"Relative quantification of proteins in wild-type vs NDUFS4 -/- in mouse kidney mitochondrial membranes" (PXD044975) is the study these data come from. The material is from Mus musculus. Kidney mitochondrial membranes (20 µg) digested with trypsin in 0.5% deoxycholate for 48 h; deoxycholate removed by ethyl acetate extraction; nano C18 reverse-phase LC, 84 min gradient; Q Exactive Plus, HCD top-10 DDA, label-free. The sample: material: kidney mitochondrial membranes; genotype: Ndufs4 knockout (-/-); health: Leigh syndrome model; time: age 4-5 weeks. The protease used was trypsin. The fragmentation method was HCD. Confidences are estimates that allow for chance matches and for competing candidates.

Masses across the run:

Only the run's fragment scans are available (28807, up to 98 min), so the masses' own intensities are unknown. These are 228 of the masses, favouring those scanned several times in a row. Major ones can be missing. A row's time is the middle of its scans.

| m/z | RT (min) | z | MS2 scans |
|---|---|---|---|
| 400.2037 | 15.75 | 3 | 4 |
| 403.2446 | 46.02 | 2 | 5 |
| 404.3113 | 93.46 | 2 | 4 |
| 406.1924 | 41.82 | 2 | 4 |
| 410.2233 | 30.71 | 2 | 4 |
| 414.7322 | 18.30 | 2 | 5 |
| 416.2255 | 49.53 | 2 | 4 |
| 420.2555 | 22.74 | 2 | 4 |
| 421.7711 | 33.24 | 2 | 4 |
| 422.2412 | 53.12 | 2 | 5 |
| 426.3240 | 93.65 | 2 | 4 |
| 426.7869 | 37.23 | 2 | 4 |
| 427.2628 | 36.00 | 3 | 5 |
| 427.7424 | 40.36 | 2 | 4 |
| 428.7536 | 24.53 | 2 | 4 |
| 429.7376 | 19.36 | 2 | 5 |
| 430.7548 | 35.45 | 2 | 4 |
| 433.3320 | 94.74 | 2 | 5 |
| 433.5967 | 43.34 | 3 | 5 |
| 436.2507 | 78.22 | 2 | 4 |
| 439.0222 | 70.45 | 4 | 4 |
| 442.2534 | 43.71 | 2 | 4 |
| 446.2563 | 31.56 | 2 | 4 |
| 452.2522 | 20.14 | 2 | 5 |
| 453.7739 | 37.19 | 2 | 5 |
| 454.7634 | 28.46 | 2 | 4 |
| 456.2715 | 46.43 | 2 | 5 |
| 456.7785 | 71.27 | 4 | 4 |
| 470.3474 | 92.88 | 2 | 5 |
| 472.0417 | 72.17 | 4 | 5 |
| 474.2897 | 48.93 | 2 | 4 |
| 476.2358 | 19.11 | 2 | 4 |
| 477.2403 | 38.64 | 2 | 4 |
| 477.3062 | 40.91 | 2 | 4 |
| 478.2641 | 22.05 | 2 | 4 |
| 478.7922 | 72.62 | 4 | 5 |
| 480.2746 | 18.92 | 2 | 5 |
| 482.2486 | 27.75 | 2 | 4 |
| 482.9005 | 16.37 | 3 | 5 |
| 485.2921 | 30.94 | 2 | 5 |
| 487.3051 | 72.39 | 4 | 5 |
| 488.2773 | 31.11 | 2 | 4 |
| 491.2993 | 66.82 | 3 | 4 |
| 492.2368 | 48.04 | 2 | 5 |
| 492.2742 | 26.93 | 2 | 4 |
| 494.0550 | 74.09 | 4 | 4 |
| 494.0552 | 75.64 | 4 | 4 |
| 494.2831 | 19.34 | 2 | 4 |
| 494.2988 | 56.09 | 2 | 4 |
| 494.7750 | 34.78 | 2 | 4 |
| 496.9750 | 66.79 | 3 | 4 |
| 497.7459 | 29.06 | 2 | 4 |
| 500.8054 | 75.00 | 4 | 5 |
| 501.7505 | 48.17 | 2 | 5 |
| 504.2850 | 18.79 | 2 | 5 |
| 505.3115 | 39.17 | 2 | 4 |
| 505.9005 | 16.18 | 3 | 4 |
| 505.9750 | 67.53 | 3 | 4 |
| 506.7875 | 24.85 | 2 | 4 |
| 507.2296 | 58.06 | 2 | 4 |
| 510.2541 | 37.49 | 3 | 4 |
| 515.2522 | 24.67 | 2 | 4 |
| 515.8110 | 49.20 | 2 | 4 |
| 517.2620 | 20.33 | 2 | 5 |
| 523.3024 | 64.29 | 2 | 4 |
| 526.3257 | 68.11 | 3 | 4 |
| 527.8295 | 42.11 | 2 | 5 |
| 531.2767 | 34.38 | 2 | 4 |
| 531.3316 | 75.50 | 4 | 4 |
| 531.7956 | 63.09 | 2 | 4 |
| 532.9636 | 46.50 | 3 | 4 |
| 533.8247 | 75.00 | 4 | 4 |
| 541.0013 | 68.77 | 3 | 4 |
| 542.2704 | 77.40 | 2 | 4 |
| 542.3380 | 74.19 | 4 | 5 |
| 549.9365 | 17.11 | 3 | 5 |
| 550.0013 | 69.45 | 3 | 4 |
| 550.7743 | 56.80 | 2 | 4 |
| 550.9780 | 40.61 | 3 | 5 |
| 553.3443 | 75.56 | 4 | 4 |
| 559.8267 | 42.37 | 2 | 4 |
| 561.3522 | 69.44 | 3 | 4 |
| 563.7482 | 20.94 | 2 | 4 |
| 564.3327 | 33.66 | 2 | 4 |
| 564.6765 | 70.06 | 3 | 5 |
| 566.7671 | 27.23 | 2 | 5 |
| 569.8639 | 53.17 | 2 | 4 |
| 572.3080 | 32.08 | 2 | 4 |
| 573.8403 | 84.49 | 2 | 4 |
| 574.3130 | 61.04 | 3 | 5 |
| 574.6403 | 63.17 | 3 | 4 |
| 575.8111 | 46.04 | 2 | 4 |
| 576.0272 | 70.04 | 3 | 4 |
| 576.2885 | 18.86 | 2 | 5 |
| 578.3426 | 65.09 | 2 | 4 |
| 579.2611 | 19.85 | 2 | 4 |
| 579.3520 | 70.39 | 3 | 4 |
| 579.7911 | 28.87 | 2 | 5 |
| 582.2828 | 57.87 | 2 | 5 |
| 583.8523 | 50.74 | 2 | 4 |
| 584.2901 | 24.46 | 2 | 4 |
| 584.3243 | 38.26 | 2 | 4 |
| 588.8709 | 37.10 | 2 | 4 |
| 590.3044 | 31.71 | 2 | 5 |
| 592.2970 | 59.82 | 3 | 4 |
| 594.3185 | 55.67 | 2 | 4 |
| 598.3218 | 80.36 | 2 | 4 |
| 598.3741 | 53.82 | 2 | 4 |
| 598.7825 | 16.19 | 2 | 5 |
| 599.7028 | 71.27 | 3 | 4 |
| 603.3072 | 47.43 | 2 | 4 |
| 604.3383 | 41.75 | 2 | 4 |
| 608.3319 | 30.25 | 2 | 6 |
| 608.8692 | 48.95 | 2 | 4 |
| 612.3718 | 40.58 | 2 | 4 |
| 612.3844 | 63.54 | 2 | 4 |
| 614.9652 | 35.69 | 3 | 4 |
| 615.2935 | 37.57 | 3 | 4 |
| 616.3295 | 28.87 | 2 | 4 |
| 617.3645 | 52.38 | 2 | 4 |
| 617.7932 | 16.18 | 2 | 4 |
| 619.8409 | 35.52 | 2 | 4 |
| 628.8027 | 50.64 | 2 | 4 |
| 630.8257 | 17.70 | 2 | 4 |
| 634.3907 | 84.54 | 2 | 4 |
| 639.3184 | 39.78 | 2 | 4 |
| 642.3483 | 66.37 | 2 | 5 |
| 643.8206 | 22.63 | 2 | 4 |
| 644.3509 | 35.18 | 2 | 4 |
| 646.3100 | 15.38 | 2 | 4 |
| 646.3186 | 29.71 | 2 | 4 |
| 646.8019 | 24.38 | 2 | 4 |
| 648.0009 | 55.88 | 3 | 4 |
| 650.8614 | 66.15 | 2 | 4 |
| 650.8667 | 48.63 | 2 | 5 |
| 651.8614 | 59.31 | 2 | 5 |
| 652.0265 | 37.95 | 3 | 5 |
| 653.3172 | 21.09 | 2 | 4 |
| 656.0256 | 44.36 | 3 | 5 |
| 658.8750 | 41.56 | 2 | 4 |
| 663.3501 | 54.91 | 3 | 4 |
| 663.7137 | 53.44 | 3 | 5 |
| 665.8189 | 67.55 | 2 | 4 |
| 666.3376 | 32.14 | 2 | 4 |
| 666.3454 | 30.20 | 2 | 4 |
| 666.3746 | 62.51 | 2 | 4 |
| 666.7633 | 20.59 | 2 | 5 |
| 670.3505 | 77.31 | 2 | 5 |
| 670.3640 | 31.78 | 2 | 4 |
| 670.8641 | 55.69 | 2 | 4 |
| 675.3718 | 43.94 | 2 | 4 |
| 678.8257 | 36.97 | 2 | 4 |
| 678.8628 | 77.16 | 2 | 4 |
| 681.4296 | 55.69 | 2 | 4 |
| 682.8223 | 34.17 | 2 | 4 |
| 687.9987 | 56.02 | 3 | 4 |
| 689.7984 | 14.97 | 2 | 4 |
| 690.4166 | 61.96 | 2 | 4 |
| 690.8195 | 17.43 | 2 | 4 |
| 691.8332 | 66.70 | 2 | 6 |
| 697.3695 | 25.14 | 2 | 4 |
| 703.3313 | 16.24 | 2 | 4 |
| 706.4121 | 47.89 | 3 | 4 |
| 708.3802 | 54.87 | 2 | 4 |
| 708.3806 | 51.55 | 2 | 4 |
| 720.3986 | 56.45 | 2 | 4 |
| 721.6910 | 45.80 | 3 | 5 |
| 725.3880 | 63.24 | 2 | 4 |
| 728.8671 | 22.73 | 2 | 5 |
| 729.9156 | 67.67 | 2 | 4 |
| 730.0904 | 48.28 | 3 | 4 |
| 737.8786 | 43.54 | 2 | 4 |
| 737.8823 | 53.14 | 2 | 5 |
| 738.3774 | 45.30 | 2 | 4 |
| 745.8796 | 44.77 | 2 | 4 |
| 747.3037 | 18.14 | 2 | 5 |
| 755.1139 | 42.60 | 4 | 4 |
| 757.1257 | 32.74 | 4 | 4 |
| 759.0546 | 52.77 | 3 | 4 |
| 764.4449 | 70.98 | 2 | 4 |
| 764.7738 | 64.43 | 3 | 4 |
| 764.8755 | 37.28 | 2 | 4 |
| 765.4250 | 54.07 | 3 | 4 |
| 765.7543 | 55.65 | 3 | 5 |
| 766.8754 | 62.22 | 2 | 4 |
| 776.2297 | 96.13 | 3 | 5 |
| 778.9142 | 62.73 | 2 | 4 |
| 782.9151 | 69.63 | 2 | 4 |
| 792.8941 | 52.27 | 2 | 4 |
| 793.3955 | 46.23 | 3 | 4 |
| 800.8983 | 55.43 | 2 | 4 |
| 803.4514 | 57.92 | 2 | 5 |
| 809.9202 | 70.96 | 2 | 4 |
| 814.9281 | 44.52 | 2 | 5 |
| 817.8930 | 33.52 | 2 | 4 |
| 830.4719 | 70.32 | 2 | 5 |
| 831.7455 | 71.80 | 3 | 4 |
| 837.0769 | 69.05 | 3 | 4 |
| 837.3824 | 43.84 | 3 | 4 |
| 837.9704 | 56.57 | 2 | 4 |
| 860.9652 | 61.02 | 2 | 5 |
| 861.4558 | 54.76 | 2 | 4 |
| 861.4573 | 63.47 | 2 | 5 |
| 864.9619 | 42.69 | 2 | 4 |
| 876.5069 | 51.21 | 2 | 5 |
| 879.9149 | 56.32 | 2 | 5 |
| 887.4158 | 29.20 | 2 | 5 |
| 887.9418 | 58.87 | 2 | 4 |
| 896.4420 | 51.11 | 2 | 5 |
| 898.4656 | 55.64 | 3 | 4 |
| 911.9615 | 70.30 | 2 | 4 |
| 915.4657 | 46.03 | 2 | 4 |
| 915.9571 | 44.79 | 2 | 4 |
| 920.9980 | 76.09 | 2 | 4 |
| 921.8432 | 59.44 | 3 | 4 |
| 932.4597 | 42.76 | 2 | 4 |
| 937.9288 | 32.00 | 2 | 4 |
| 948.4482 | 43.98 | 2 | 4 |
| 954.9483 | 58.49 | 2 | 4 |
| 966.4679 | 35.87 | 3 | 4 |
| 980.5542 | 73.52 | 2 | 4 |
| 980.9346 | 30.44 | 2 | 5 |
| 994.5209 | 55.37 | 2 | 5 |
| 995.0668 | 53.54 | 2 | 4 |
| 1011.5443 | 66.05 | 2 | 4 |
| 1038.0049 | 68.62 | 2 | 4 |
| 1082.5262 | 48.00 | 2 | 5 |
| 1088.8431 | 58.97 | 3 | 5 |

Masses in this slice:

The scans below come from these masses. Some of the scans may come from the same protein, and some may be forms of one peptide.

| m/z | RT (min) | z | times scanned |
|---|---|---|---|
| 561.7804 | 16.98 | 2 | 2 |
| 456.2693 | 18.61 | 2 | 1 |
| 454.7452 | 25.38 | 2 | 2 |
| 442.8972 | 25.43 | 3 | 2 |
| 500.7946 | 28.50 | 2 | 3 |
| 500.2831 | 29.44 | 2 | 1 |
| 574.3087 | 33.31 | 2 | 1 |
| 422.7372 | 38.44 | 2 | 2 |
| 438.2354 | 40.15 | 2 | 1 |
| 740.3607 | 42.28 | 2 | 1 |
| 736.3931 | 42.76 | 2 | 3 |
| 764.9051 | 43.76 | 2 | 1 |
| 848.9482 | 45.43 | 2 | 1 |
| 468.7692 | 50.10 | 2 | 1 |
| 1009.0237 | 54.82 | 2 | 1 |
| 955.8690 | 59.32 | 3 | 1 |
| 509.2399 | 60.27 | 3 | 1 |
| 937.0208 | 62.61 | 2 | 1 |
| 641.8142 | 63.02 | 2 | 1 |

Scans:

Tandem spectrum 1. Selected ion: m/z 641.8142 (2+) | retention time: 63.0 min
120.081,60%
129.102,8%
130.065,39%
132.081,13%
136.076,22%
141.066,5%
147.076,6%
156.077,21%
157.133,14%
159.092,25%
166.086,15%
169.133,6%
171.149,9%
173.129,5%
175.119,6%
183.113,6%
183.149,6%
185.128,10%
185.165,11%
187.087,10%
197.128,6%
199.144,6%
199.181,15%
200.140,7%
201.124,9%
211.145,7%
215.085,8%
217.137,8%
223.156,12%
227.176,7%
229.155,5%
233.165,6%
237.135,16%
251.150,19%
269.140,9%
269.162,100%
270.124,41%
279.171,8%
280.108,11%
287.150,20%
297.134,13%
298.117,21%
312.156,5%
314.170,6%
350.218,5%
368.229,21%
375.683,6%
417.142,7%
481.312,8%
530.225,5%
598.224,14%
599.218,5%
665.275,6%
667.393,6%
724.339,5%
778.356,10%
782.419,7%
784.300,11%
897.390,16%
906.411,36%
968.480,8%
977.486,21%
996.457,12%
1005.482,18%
Proposed peptides:
#1 QWADDWLVHL | 0.99
Fragment matches: 269.162 = y2+ | 368.229 = y3+ | 481.312 = y4+ | 667.393 = y5+ | 782.419 = y6+ | 968.480 = y8+ | 251.150 = y2-H2O+ | 350.218 = y3-H2O+ | 297.134 = b2-H2O+ | 298.117 = b2-NH3+ | 598.224 = b5-H2O+ | 784.300 = b6-H2O+ | 897.390 = b7-H2O+ | 996.457 = b8-H2O+ | 287.150 = a2+ | 417.142 = internal DDW | 530.225 = internal DDWL | 159.092 = imm W

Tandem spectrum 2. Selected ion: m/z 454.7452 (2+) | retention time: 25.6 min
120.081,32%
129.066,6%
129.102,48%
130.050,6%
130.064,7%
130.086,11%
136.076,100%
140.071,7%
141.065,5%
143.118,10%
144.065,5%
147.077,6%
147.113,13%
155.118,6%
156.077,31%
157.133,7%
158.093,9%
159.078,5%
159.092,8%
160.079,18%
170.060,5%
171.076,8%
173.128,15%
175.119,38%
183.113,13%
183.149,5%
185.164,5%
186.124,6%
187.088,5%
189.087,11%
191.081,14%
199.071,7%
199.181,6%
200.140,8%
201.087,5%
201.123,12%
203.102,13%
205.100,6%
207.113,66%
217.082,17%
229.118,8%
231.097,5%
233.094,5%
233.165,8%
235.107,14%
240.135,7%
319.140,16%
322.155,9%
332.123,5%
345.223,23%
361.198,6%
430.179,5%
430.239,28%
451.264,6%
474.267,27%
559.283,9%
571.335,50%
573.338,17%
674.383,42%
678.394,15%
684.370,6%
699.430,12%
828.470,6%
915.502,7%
Proposed peptides:
#1 AYTVEGIR | 0.99
Fragment matches: 175.119 = y1+ | 345.223 = y3+ | 474.267 = y4+ | 573.338 = y5+ | 674.383 = y6+ | 235.107 = b2+ | 158.093 = y1-NH3+ | 207.113 = a2+ | 136.076 = imm Y

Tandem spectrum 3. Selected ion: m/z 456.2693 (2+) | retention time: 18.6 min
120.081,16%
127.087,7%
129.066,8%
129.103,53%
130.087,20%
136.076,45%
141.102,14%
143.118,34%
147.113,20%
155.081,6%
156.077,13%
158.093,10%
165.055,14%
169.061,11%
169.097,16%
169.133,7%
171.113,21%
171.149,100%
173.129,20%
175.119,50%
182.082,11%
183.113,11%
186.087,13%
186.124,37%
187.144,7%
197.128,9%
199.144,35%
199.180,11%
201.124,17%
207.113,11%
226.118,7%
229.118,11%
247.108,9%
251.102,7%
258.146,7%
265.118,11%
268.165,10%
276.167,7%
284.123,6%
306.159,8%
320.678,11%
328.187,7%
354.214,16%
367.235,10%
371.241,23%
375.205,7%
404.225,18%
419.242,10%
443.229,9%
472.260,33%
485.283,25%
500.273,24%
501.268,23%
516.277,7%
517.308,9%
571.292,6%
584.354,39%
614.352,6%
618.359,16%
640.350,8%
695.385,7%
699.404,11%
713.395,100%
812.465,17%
Proposed peptides:
#1 VVEVNPVR | 0.99
Fragment matches: 175.119 = y1+ | 371.241 = y3+ | 485.283 = y4+ | 584.354 = y5+ | 713.395 = y6+ | 812.465 = y7+ | 199.144 = b2+ | 328.187 = b3+ | 158.093 = y1-NH3+ | 354.214 = y3-NH3+ | 695.385 = y6-H2O+ | 171.149 = a2+

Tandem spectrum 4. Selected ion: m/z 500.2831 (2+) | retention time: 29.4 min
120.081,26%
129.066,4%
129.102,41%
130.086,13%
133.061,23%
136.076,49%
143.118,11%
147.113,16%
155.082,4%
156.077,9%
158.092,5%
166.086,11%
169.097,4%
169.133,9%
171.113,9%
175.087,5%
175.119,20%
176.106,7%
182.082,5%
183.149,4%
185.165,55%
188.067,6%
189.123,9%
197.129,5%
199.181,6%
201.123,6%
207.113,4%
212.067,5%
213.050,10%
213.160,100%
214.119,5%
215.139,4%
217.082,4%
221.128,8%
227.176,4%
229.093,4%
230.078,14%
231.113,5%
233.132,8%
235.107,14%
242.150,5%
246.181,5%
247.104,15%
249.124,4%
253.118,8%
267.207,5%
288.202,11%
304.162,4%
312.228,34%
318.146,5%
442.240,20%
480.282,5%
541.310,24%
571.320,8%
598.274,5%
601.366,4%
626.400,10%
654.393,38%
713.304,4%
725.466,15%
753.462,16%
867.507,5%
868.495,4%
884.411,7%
Proposed peptides:
#1 GRLDVLVNN | 0.99
Fragment matches: 133.061 = y1+ | 247.104 = y2+ | 442.240 = b4+ | 541.310 = b5+ | 654.393 = b6+ | 753.462 = b7+ | 867.507 = b8+ | 229.093 = y2-H2O+ | 230.078 = y2-NH3+ | 626.400 = a6+ | 725.466 = a7+

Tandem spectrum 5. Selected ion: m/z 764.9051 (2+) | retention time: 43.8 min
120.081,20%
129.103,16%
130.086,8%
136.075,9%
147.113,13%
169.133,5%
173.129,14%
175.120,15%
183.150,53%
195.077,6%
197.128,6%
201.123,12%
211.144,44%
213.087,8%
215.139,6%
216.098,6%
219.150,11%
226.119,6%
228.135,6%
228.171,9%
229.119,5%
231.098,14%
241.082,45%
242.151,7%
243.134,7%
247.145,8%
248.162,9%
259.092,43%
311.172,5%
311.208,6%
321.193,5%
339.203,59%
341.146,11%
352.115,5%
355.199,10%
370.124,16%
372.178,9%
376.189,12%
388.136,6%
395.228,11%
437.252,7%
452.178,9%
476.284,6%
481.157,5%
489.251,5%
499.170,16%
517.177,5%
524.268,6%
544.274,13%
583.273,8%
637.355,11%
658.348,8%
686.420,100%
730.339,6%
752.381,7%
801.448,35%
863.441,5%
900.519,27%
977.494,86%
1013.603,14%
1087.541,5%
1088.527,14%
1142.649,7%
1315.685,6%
Proposed peptides:
#1 GGVPLQPQDLEFTK | 0.99
Fragment matches: 147.113 = y1+ | 248.162 = y2+ | 395.228 = y3+ | 524.268 = y4+ | 637.355 = y5+ | 752.381 = y6+ | 977.494 = y8+ | 489.251 = y8++ | 1315.685 = y11+ | 658.348 = y11++ | 311.172 = b4+ | 129.103 = y1-H2O+ | 130.086 = y1-NH3+ | 1087.541 = y9-H2O+ | 1088.527 = y9-NH3+ | 544.274 = y9-H2O++ | 339.203 = internal PLQ | 341.146 = internal PQD | 583.273 = internal PQDLE | 730.339 = internal PQDLEF | 120.081 = imm F

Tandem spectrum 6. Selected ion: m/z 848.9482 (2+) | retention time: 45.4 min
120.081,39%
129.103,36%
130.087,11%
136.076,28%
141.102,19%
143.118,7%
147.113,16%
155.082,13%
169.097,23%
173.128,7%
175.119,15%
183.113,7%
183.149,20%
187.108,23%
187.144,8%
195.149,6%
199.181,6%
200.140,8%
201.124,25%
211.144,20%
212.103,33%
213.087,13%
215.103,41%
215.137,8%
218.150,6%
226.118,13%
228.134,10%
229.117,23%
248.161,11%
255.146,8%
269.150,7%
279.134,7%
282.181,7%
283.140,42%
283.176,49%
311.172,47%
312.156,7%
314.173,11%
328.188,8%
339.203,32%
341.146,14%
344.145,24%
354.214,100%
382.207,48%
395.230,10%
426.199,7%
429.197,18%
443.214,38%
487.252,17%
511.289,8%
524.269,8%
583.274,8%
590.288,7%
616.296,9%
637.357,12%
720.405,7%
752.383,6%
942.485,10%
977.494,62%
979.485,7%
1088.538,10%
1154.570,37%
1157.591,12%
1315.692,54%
Compared with scan 5, the neutral mass is about 168.09 Da heavier. The peaks in common include that scan's y1+, y2+, y3+, y4+, y5+, y6+, y8+ and y11+.
Proposed peptides:
#1 APGGVPLQPQDLEFTK | 0.99
Fragment matches: 147.113 = y1+ | 248.161 = y2+ | 395.230 = y3+ | 524.269 = y4+ | 637.357 = y5+ | 752.383 = y6+ | 977.494 = y8+ | 1315.692 = y11+ | 169.097 = b2+ | 226.118 = b3+ | 283.140 = b4+ | 382.207 = b5+ | 720.405 = b8+ | 129.103 = y1-H2O+ | 130.087 = y1-NH3+ | 141.102 = a2+ | 255.146 = a4+ | 354.214 = a5+ | 212.103 = internal PGG | 311.172 = internal PGGV | 339.203 = internal PLQ | 341.146 = internal PQD | 583.274 = internal PQDLE | 120.081 = imm F

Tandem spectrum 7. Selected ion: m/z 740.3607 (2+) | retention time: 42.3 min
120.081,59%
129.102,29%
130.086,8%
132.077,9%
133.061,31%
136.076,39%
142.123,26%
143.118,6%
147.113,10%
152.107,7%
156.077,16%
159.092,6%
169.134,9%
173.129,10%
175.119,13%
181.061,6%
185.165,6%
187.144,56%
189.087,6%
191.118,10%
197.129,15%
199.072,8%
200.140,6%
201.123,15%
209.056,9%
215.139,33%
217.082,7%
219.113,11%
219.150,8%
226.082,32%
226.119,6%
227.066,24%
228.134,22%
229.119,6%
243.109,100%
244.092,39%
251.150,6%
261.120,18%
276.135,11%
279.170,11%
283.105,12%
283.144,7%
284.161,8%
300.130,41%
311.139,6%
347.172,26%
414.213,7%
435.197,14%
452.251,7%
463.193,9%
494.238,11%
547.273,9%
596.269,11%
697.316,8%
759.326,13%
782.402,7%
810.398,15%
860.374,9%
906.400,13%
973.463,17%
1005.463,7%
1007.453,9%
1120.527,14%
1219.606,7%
Proposed peptides:
#1 ITSEELHYFVQN | 0.95
Fragment matches: 133.061 = y1+ | 261.120 = y2+ | 215.139 = b2+ | 810.398 = b7+ | 973.463 = b8+ | 1120.527 = b9+ | 1219.606 = b10+ | 243.109 = y2-H2O+ | 244.092 = y2-NH3+ | 197.129 = b2-H2O+ | 284.161 = b3-H2O+ | 187.144 = a2+ | 782.402 = a7+ | 414.213 = internal LHY | 120.081 = imm F | 136.076 = imm Y

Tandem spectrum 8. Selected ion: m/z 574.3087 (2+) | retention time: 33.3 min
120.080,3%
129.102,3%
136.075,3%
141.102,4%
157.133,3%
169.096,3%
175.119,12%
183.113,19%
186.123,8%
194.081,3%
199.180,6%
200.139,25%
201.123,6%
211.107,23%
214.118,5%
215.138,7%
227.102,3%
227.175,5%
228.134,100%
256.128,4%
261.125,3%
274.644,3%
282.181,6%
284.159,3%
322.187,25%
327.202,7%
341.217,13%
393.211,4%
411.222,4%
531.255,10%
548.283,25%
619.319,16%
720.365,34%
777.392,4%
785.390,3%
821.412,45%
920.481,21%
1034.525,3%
Proposed peptides:
#1 LNVTTAPEFR | 0.99
Fragment matches: 175.119 = y1+ | 322.187 = y2+ | 548.283 = y4+ | 619.319 = y5+ | 720.365 = y6+ | 821.412 = y7+ | 920.481 = y8+ | 1034.525 = y9+ | 228.134 = b2+ | 327.202 = b3+ | 531.255 = y4-NH3+ | 211.107 = b2-NH3+ | 411.222 = b4-NH3+ | 200.139 = a2+ | 141.102 = internal AP-CO | 169.096 = internal AP | 183.113 = internal VT-H2O | 186.123 = internal NV-CO | 201.123 = internal VT | 214.118 = internal NV | 227.102 = internal PE | 120.080 = imm F

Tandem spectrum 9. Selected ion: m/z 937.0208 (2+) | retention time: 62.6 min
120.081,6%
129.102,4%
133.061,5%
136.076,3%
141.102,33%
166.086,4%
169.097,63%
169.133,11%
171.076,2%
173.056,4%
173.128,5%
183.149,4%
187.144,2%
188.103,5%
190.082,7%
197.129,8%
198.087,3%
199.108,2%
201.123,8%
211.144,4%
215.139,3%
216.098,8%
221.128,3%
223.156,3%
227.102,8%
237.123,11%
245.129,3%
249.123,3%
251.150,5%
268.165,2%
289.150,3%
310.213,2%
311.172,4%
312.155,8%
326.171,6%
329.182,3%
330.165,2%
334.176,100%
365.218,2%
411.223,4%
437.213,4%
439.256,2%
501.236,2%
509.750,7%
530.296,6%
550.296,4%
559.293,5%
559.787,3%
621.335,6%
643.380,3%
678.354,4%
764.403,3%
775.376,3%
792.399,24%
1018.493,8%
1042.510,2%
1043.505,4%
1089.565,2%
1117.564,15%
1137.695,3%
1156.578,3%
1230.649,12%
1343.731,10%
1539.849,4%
Proposed peptides:
#1 HIADLAGNPEVILPVPAF | 0.90
Fragment matches: 166.086 = y1+ | 237.123 = y2+ | 334.176 = y3+ | 530.296 = y5+ | 643.380 = y6+ | 251.150 = b2+ | 437.213 = b4+ | 550.296 = b5+ | 621.335 = b6+ | 678.354 = b7+ | 792.399 = b8+ | 1018.493 = b10+ | 509.750 = b10++ | 1117.564 = b11+ | 1230.649 = b12+ | 1343.731 = b13+ | 1539.849 = b15+ | 775.376 = b8-NH3+ | 501.236 = b10-NH3++ | 223.156 = a2+ | 764.403 = a8+ | 1089.565 = a11+ | 141.102 = internal PA-CO | 169.097 = internal PA | 169.133 = internal PV-CO | 183.149 = internal LP-CO | 197.129 = internal PV | 199.108 = internal PE-CO | 211.144 = internal LP | 227.102 = internal PE | 268.165 = internal VPA | 310.213 = internal LPV | 326.171 = internal PEV | 365.218 = internal PVPA | 439.256 = internal PEVI | 120.081 = imm F

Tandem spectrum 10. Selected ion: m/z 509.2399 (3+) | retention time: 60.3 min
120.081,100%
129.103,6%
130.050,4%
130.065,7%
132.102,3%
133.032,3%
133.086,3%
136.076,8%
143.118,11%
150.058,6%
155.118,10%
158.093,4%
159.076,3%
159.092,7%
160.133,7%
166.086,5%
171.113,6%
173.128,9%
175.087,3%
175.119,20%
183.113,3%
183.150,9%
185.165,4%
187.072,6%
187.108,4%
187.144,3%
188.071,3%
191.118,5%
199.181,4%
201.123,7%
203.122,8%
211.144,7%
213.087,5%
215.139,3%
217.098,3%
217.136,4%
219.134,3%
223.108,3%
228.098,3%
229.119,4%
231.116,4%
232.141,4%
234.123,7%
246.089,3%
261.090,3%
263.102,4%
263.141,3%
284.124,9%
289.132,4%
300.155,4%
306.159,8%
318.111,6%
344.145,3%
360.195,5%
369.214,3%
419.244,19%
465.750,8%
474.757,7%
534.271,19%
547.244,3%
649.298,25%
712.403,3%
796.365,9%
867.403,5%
Proposed peptides:
#1 VMEGLEAFDDLMR | 0.99
Fragment matches: 175.119 = y1+ | 306.159 = y2+ | 419.244 = y3+ | 534.271 = y4+ | 649.298 = y5+ | 796.365 = y6+ | 867.403 = y7+ | 231.116 = b2+ | 158.093 = y1-NH3+ | 289.132 = y2-NH3+ | 203.122 = a2+ | 143.118 = internal GL-CO | 159.076 = internal EG-CO | 171.113 = internal GL | 187.072 = internal EG | 201.123 = internal DL-CO | 229.119 = internal DL | 261.090 = internal ME | 263.102 = internal FD | 300.155 = internal EGL | 318.111 = internal MEG | 344.145 = internal DDL | 120.081 = imm F

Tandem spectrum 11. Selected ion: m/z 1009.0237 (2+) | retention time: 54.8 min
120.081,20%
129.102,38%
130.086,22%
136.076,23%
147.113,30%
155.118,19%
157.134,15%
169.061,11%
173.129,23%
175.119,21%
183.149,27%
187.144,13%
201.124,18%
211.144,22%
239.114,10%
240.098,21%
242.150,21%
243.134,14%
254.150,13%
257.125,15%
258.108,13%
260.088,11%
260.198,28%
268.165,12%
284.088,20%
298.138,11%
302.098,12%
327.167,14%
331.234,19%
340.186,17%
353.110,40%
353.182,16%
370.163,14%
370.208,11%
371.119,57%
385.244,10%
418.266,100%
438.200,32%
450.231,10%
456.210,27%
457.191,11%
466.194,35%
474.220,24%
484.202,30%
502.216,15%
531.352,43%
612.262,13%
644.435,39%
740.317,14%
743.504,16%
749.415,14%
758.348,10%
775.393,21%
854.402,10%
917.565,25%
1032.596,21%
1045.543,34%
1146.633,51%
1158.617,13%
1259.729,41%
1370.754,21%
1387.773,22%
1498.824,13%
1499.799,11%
Proposed peptides:
#1 EGDSLQQLNDSSVIISALK | 0.99
Fragment matches: 147.113 = y1+ | 260.198 = y2+ | 331.234 = y3+ | 418.266 = y4+ | 531.352 = y5+ | 644.435 = y6+ | 743.504 = y7+ | 917.565 = y9+ | 1032.596 = y10+ | 1146.633 = y11+ | 1259.729 = y12+ | 1387.773 = y13+ | 302.098 = b3+ | 502.216 = b5+ | 129.102 = y1-H2O+ | 130.086 = y1-NH3+ | 1370.754 = y13-NH3+ | 1498.824 = y14-NH3+ | 749.415 = y14-H2O++ | 169.061 = b2-H2O+ | 284.088 = b3-H2O+ | 371.119 = b4-H2O+ | 484.202 = b5-H2O+ | 612.262 = b6-H2O+ | 740.317 = b7-H2O+ | 854.402 = b8-NH3+ | 474.220 = a5+ | 173.129 = internal SL-CO | 201.124 = internal SL | 242.150 = internal LQ | 257.125 = internal QQ | 260.088 = internal GDS | 370.208 = internal LQQ | 385.244 = internal IISA

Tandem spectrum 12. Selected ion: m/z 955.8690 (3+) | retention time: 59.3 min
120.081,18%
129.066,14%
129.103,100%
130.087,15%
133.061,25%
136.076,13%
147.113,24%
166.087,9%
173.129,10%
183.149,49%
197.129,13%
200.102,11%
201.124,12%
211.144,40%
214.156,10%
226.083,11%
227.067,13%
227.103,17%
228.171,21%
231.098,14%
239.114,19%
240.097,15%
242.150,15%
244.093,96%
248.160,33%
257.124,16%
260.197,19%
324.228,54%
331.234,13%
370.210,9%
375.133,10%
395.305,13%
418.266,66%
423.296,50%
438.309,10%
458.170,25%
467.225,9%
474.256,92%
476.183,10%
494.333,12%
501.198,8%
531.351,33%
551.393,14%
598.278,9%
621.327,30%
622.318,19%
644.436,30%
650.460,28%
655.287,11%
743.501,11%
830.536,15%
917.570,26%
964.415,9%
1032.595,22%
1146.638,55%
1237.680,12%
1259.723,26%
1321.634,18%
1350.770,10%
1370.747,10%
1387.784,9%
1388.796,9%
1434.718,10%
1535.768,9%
Against scan 11, the neutral mass is about 848.55 Da heavier. Recurring here: that scan's y5+, y6+, y7+, y9+, y10+, y11+, y12+ and y13+. Moved by the same mass: that scan's b5+ to 1350.770 (b13+ here).
Proposed peptides:
#1 KVPILVAQEGDSLQQLNDSSVIISALK | 0.99
Fragment matches: 147.113 = y1+ | 260.197 = y2+ | 331.234 = y3+ | 418.266 = y4+ | 531.351 = y5+ | 644.436 = y6+ | 743.501 = y7+ | 830.536 = y8+ | 917.570 = y9+ | 1032.595 = y10+ | 1146.638 = y11+ | 1259.723 = y12+ | 1387.784 = y13+ | 228.171 = b2+ | 438.309 = b4+ | 551.393 = b5+ | 650.460 = b6+ | 1237.680 = b12+ | 1350.770 = b13+ | 129.103 = y1-H2O+ | 130.087 = y1-NH3+ | 201.124 = y4-NH3++ | 1370.747 = y13-NH3+ | 211.144 = b2-NH3+ | 324.228 = internal PIL | 370.210 = internal LQQ | 423.296 = internal VPIL | 494.333 = internal PILVA | 1388.796 = y13+ isotope

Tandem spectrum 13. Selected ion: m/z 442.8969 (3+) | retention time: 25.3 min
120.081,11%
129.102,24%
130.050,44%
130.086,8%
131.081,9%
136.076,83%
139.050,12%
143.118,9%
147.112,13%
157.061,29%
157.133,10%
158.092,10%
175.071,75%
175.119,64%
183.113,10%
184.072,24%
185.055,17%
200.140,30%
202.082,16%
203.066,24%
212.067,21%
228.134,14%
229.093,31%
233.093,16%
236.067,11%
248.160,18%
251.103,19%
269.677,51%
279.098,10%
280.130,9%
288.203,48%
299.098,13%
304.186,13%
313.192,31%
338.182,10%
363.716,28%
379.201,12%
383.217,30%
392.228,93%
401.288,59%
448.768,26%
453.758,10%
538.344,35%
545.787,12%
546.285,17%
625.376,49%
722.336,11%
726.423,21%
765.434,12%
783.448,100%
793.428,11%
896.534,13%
Proposed peptides:
#1 DSNNLGTSHLLR | 0.99
Fragment matches: 175.119 = y1+ | 288.203 = y2+ | 401.288 = y3+ | 538.344 = y4+ | 269.677 = y4++ | 625.376 = y5+ | 313.192 = y5++ | 726.423 = y6+ | 363.716 = y6++ | 783.448 = y7+ | 392.228 = y7++ | 896.534 = y8+ | 448.768 = y8++ | 203.066 = b2+ | 158.092 = y1-NH3+ | 304.186 = y5-H2O++ | 765.434 = y7-H2O+ | 383.217 = y7-H2O++ | 185.055 = b2-H2O+ | 299.098 = b3-H2O+ | 175.071 = a2+ | 184.072 = internal SN-H2O | 200.140 = internal NL-CO | 202.082 = internal SN | 228.134 = internal NL | 229.093 = internal NN | 338.182 = internal SHL

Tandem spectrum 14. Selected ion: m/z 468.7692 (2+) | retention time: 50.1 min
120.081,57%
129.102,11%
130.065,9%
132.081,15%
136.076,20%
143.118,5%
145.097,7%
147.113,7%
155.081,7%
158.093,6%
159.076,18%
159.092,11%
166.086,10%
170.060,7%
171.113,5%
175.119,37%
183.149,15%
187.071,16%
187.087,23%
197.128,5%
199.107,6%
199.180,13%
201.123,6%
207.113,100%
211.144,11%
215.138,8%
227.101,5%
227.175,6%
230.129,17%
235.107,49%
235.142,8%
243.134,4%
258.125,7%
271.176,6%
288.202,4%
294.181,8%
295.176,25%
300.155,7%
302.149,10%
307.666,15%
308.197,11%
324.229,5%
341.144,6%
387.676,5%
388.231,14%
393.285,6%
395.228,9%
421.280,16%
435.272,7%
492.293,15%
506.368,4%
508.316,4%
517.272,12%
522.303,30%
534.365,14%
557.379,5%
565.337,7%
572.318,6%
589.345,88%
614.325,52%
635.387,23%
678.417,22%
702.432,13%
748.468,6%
Proposed peptides:
#1 SFLPGFLR | 0.99
Fragment matches: 175.119 = y1+ | 288.202 = y2+ | 435.272 = y3+ | 492.293 = y4+ | 589.345 = y5+ | 295.176 = y5++ | 702.432 = y6+ | 235.107 = b2+ | 158.093 = y1-NH3+ | 271.176 = y2-NH3+ | 572.318 = y5-NH3+ | 207.113 = a2+ | 155.081 = internal PG | 183.149 = internal LP-CO | 211.144 = internal LP | 302.149 = internal PGF | 120.081 = imm F

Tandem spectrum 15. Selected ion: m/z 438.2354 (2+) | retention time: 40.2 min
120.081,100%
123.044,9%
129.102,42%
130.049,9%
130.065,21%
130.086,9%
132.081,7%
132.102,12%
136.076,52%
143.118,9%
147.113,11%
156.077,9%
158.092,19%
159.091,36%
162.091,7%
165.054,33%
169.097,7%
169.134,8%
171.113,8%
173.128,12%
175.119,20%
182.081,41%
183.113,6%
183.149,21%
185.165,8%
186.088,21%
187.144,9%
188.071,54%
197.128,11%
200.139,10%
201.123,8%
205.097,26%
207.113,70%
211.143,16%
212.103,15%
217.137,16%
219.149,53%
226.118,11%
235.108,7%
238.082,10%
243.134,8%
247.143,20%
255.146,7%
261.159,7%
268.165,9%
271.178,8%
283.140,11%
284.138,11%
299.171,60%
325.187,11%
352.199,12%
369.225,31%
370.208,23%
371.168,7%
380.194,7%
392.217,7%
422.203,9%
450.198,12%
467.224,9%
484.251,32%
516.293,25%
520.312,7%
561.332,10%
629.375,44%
Proposed peptides:
#1 NALANPLY | 0.95
Fragment matches: 182.081 = y1+ | 392.217 = y3+ | 186.088 = b2+ | 299.171 = b3+ | 370.208 = b4+ | 484.251 = b5+ | 352.199 = b4-H2O+ | 467.224 = b5-NH3+ | 158.092 = a2+ | 271.178 = a3+ | 283.140 = internal ANP | 325.187 = internal NPL | 136.076 = imm Y

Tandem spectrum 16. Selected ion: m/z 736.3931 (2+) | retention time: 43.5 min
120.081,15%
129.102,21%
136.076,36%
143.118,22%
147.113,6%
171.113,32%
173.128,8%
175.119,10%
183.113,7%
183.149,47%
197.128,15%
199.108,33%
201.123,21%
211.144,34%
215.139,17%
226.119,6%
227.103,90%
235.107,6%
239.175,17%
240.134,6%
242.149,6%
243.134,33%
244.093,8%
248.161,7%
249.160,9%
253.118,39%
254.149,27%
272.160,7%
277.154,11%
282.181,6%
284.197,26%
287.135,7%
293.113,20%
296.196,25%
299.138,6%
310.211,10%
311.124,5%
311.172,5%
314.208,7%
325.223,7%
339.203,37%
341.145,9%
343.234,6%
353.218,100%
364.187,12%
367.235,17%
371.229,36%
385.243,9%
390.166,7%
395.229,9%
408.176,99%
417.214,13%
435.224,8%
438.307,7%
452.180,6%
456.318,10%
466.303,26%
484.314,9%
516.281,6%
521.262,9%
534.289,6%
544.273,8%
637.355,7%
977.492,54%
Against scan 5, this peptide measures about 57.02 Da lighter. Shared peaks include that scan's y1+, y2+, y3+, y5+ and y8+. Moved by the same mass: scan 5's b4+ to 254.149 (b3+ here).
Proposed peptides:
#1 GVPLQPQDLEFTK | 0.90
Fragment matches: 147.113 = y1+ | 248.161 = y2+ | 395.229 = y3+ | 637.355 = y5+ | 977.492 = y8+ | 254.149 = b3+ | 367.235 = b4+ | 544.273 = y9-H2O++ | 129.102 = a2+ | 120.081 = imm F

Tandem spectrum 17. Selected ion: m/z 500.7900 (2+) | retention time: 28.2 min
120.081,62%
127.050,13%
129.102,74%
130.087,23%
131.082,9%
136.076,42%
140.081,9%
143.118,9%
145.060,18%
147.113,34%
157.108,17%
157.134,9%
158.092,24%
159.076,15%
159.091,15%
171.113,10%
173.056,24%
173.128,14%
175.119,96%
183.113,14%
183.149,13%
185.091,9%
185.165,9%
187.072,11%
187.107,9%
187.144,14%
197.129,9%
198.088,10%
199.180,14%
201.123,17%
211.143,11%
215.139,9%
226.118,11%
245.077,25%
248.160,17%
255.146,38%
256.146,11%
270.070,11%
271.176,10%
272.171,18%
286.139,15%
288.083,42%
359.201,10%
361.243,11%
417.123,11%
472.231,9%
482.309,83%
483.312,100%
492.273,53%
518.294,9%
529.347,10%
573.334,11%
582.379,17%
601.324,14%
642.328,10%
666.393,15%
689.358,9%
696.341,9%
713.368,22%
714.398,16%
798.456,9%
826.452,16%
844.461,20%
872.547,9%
Proposed peptides:
#1 RWEVAALR | 0.95
Fragment matches: 175.119 = y1+ | 529.347 = y5+ | 844.461 = y7+ | 472.231 = b3+ | 642.328 = b5+ | 713.368 = b6+ | 826.452 = b7+ | 157.108 = y1-H2O+ | 158.092 = y1-NH3+ | 271.176 = y2-NH3+ | 696.341 = b6-NH3+ | 798.456 = a7+ | 492.273 = p-NH3++ | 159.091 = imm W

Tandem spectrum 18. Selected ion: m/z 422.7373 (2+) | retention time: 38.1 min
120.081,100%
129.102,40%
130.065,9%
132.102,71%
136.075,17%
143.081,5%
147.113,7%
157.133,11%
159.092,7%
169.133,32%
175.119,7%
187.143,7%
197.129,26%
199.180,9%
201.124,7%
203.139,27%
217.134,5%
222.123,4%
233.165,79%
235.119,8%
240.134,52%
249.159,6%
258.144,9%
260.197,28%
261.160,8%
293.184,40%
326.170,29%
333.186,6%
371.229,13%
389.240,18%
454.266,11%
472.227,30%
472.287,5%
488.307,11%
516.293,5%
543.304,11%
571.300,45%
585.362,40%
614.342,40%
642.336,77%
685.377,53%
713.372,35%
Compared with scan 17, this peptide measures about 156.11 Da lighter. Recurring here: that scan's b3+, b5+ and b6+.
Proposed peptides:
#1 RWEVAAL | 0.90
Fragment matches: 132.102 = y1+ | 203.139 = y2+ | 472.227 = b3+ | 571.300 = b4+ | 642.336 = b5+ | 713.372 = b6+ | 543.304 = a4+ | 614.342 = a5+ | 685.377 = a6+ | 159.092 = imm W

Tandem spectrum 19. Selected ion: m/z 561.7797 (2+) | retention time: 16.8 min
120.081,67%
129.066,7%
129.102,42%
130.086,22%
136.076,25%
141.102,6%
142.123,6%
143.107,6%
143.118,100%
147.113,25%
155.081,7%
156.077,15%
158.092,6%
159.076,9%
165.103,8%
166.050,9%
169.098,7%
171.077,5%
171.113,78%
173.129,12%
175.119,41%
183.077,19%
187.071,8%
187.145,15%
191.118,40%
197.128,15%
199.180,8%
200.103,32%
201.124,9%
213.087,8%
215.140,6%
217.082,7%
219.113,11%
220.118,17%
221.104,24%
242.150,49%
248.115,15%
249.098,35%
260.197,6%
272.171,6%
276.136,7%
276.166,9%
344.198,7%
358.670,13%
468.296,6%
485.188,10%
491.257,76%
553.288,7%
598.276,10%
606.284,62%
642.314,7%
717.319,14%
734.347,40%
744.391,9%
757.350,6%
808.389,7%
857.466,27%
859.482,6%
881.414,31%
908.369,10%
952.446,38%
Proposed peptides:
#1 AVAFQN[Deamidated]SQTR | 0.99
Fragment matches: 175.119 = y1+ | 276.166 = y2+ | 491.257 = y4+ | 606.284 = y5+ | 734.347 = y6+ | 881.414 = y7+ | 952.446 = y8+ | 171.113 = b2+ | 242.150 = b3+ | 158.092 = y1-NH3+ | 717.319 = y6-NH3+ | 358.670 = y6-H2O++ | 143.118 = a2+ | 191.118 = internal AF-CO | 219.113 = internal AF | 276.136 = internal FQ | 120.081 = imm F

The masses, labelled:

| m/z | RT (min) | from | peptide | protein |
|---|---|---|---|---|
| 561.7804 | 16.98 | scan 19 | AVAFQN[Deamidated]SQTR | Uqcrc2 |
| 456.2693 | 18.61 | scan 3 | VVEVNPVR | Ptges2 |
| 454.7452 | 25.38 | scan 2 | AYTVEGIR | Uqcrc2 |
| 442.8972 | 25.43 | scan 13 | DSNNLGTSHLLR | Uqcrc2 |
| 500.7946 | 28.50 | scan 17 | RWEVAALR | Uqcrc2 |
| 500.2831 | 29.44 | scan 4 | GRLDVLVNN | Dhrs1 |
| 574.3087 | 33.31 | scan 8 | LNVTTAPEFR | Uqcrc2 |
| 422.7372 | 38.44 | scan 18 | RWEVAAL | Uqcrc2 |
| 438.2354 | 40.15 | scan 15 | NALANPLY | Uqcrc2 |
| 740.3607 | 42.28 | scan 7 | ITSEELHYFVQN | Uqcrc2 |
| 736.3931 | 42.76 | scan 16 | GVPLQPQDLEFTK | Uqcrc2 |
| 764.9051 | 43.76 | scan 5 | GGVPLQPQDLEFTK | Uqcrc2 |
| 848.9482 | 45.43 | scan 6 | APGGVPLQPQDLEFTK | Uqcrc2 |
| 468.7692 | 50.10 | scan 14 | SFLPGFLR | Dhrs1 |
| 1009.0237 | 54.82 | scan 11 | EGDSLQQLNDSSVIISALK | Ptges2 |
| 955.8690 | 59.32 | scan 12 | KVPILVAQEGDSLQQLNDSSVIISALK | Ptges2 |
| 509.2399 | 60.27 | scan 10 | VMEGLEAFDDLMR | Ptges2 |
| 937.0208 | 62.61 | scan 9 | HIADLAGNPEVILPVPAF | Eno1 |
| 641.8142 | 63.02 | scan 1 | QWADDWLVHL | Ptges2 |

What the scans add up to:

- Scans 1, 3, 10, 11 and 12: 5 peptides of Prostaglandin E synthase 2 (Ptges2, Q8BWM0). These scans cover residues 128-135, 146-172, 235-244 and 342-354 of its 384 residues.
- Scans 2, 5, 6, 7, 8, 13, 15, 16, 17, 18 and 19: 11 peptides of Cytochrome b-c1 complex subunit 2, mitochondrial (Uqcrc2, Q9DB77). These scans cover residues 27-42, 73-84, 120-127, 138-155, 163-172, 184-191 and 200-211 of its 453 residues.
- Scans 4 and 14: 2 peptides of Dehydrogenase/reductase SDR family member 1 (Dhrs1, Q99L04). These scans cover residues 84-92 and 293-300 of its 313 residues.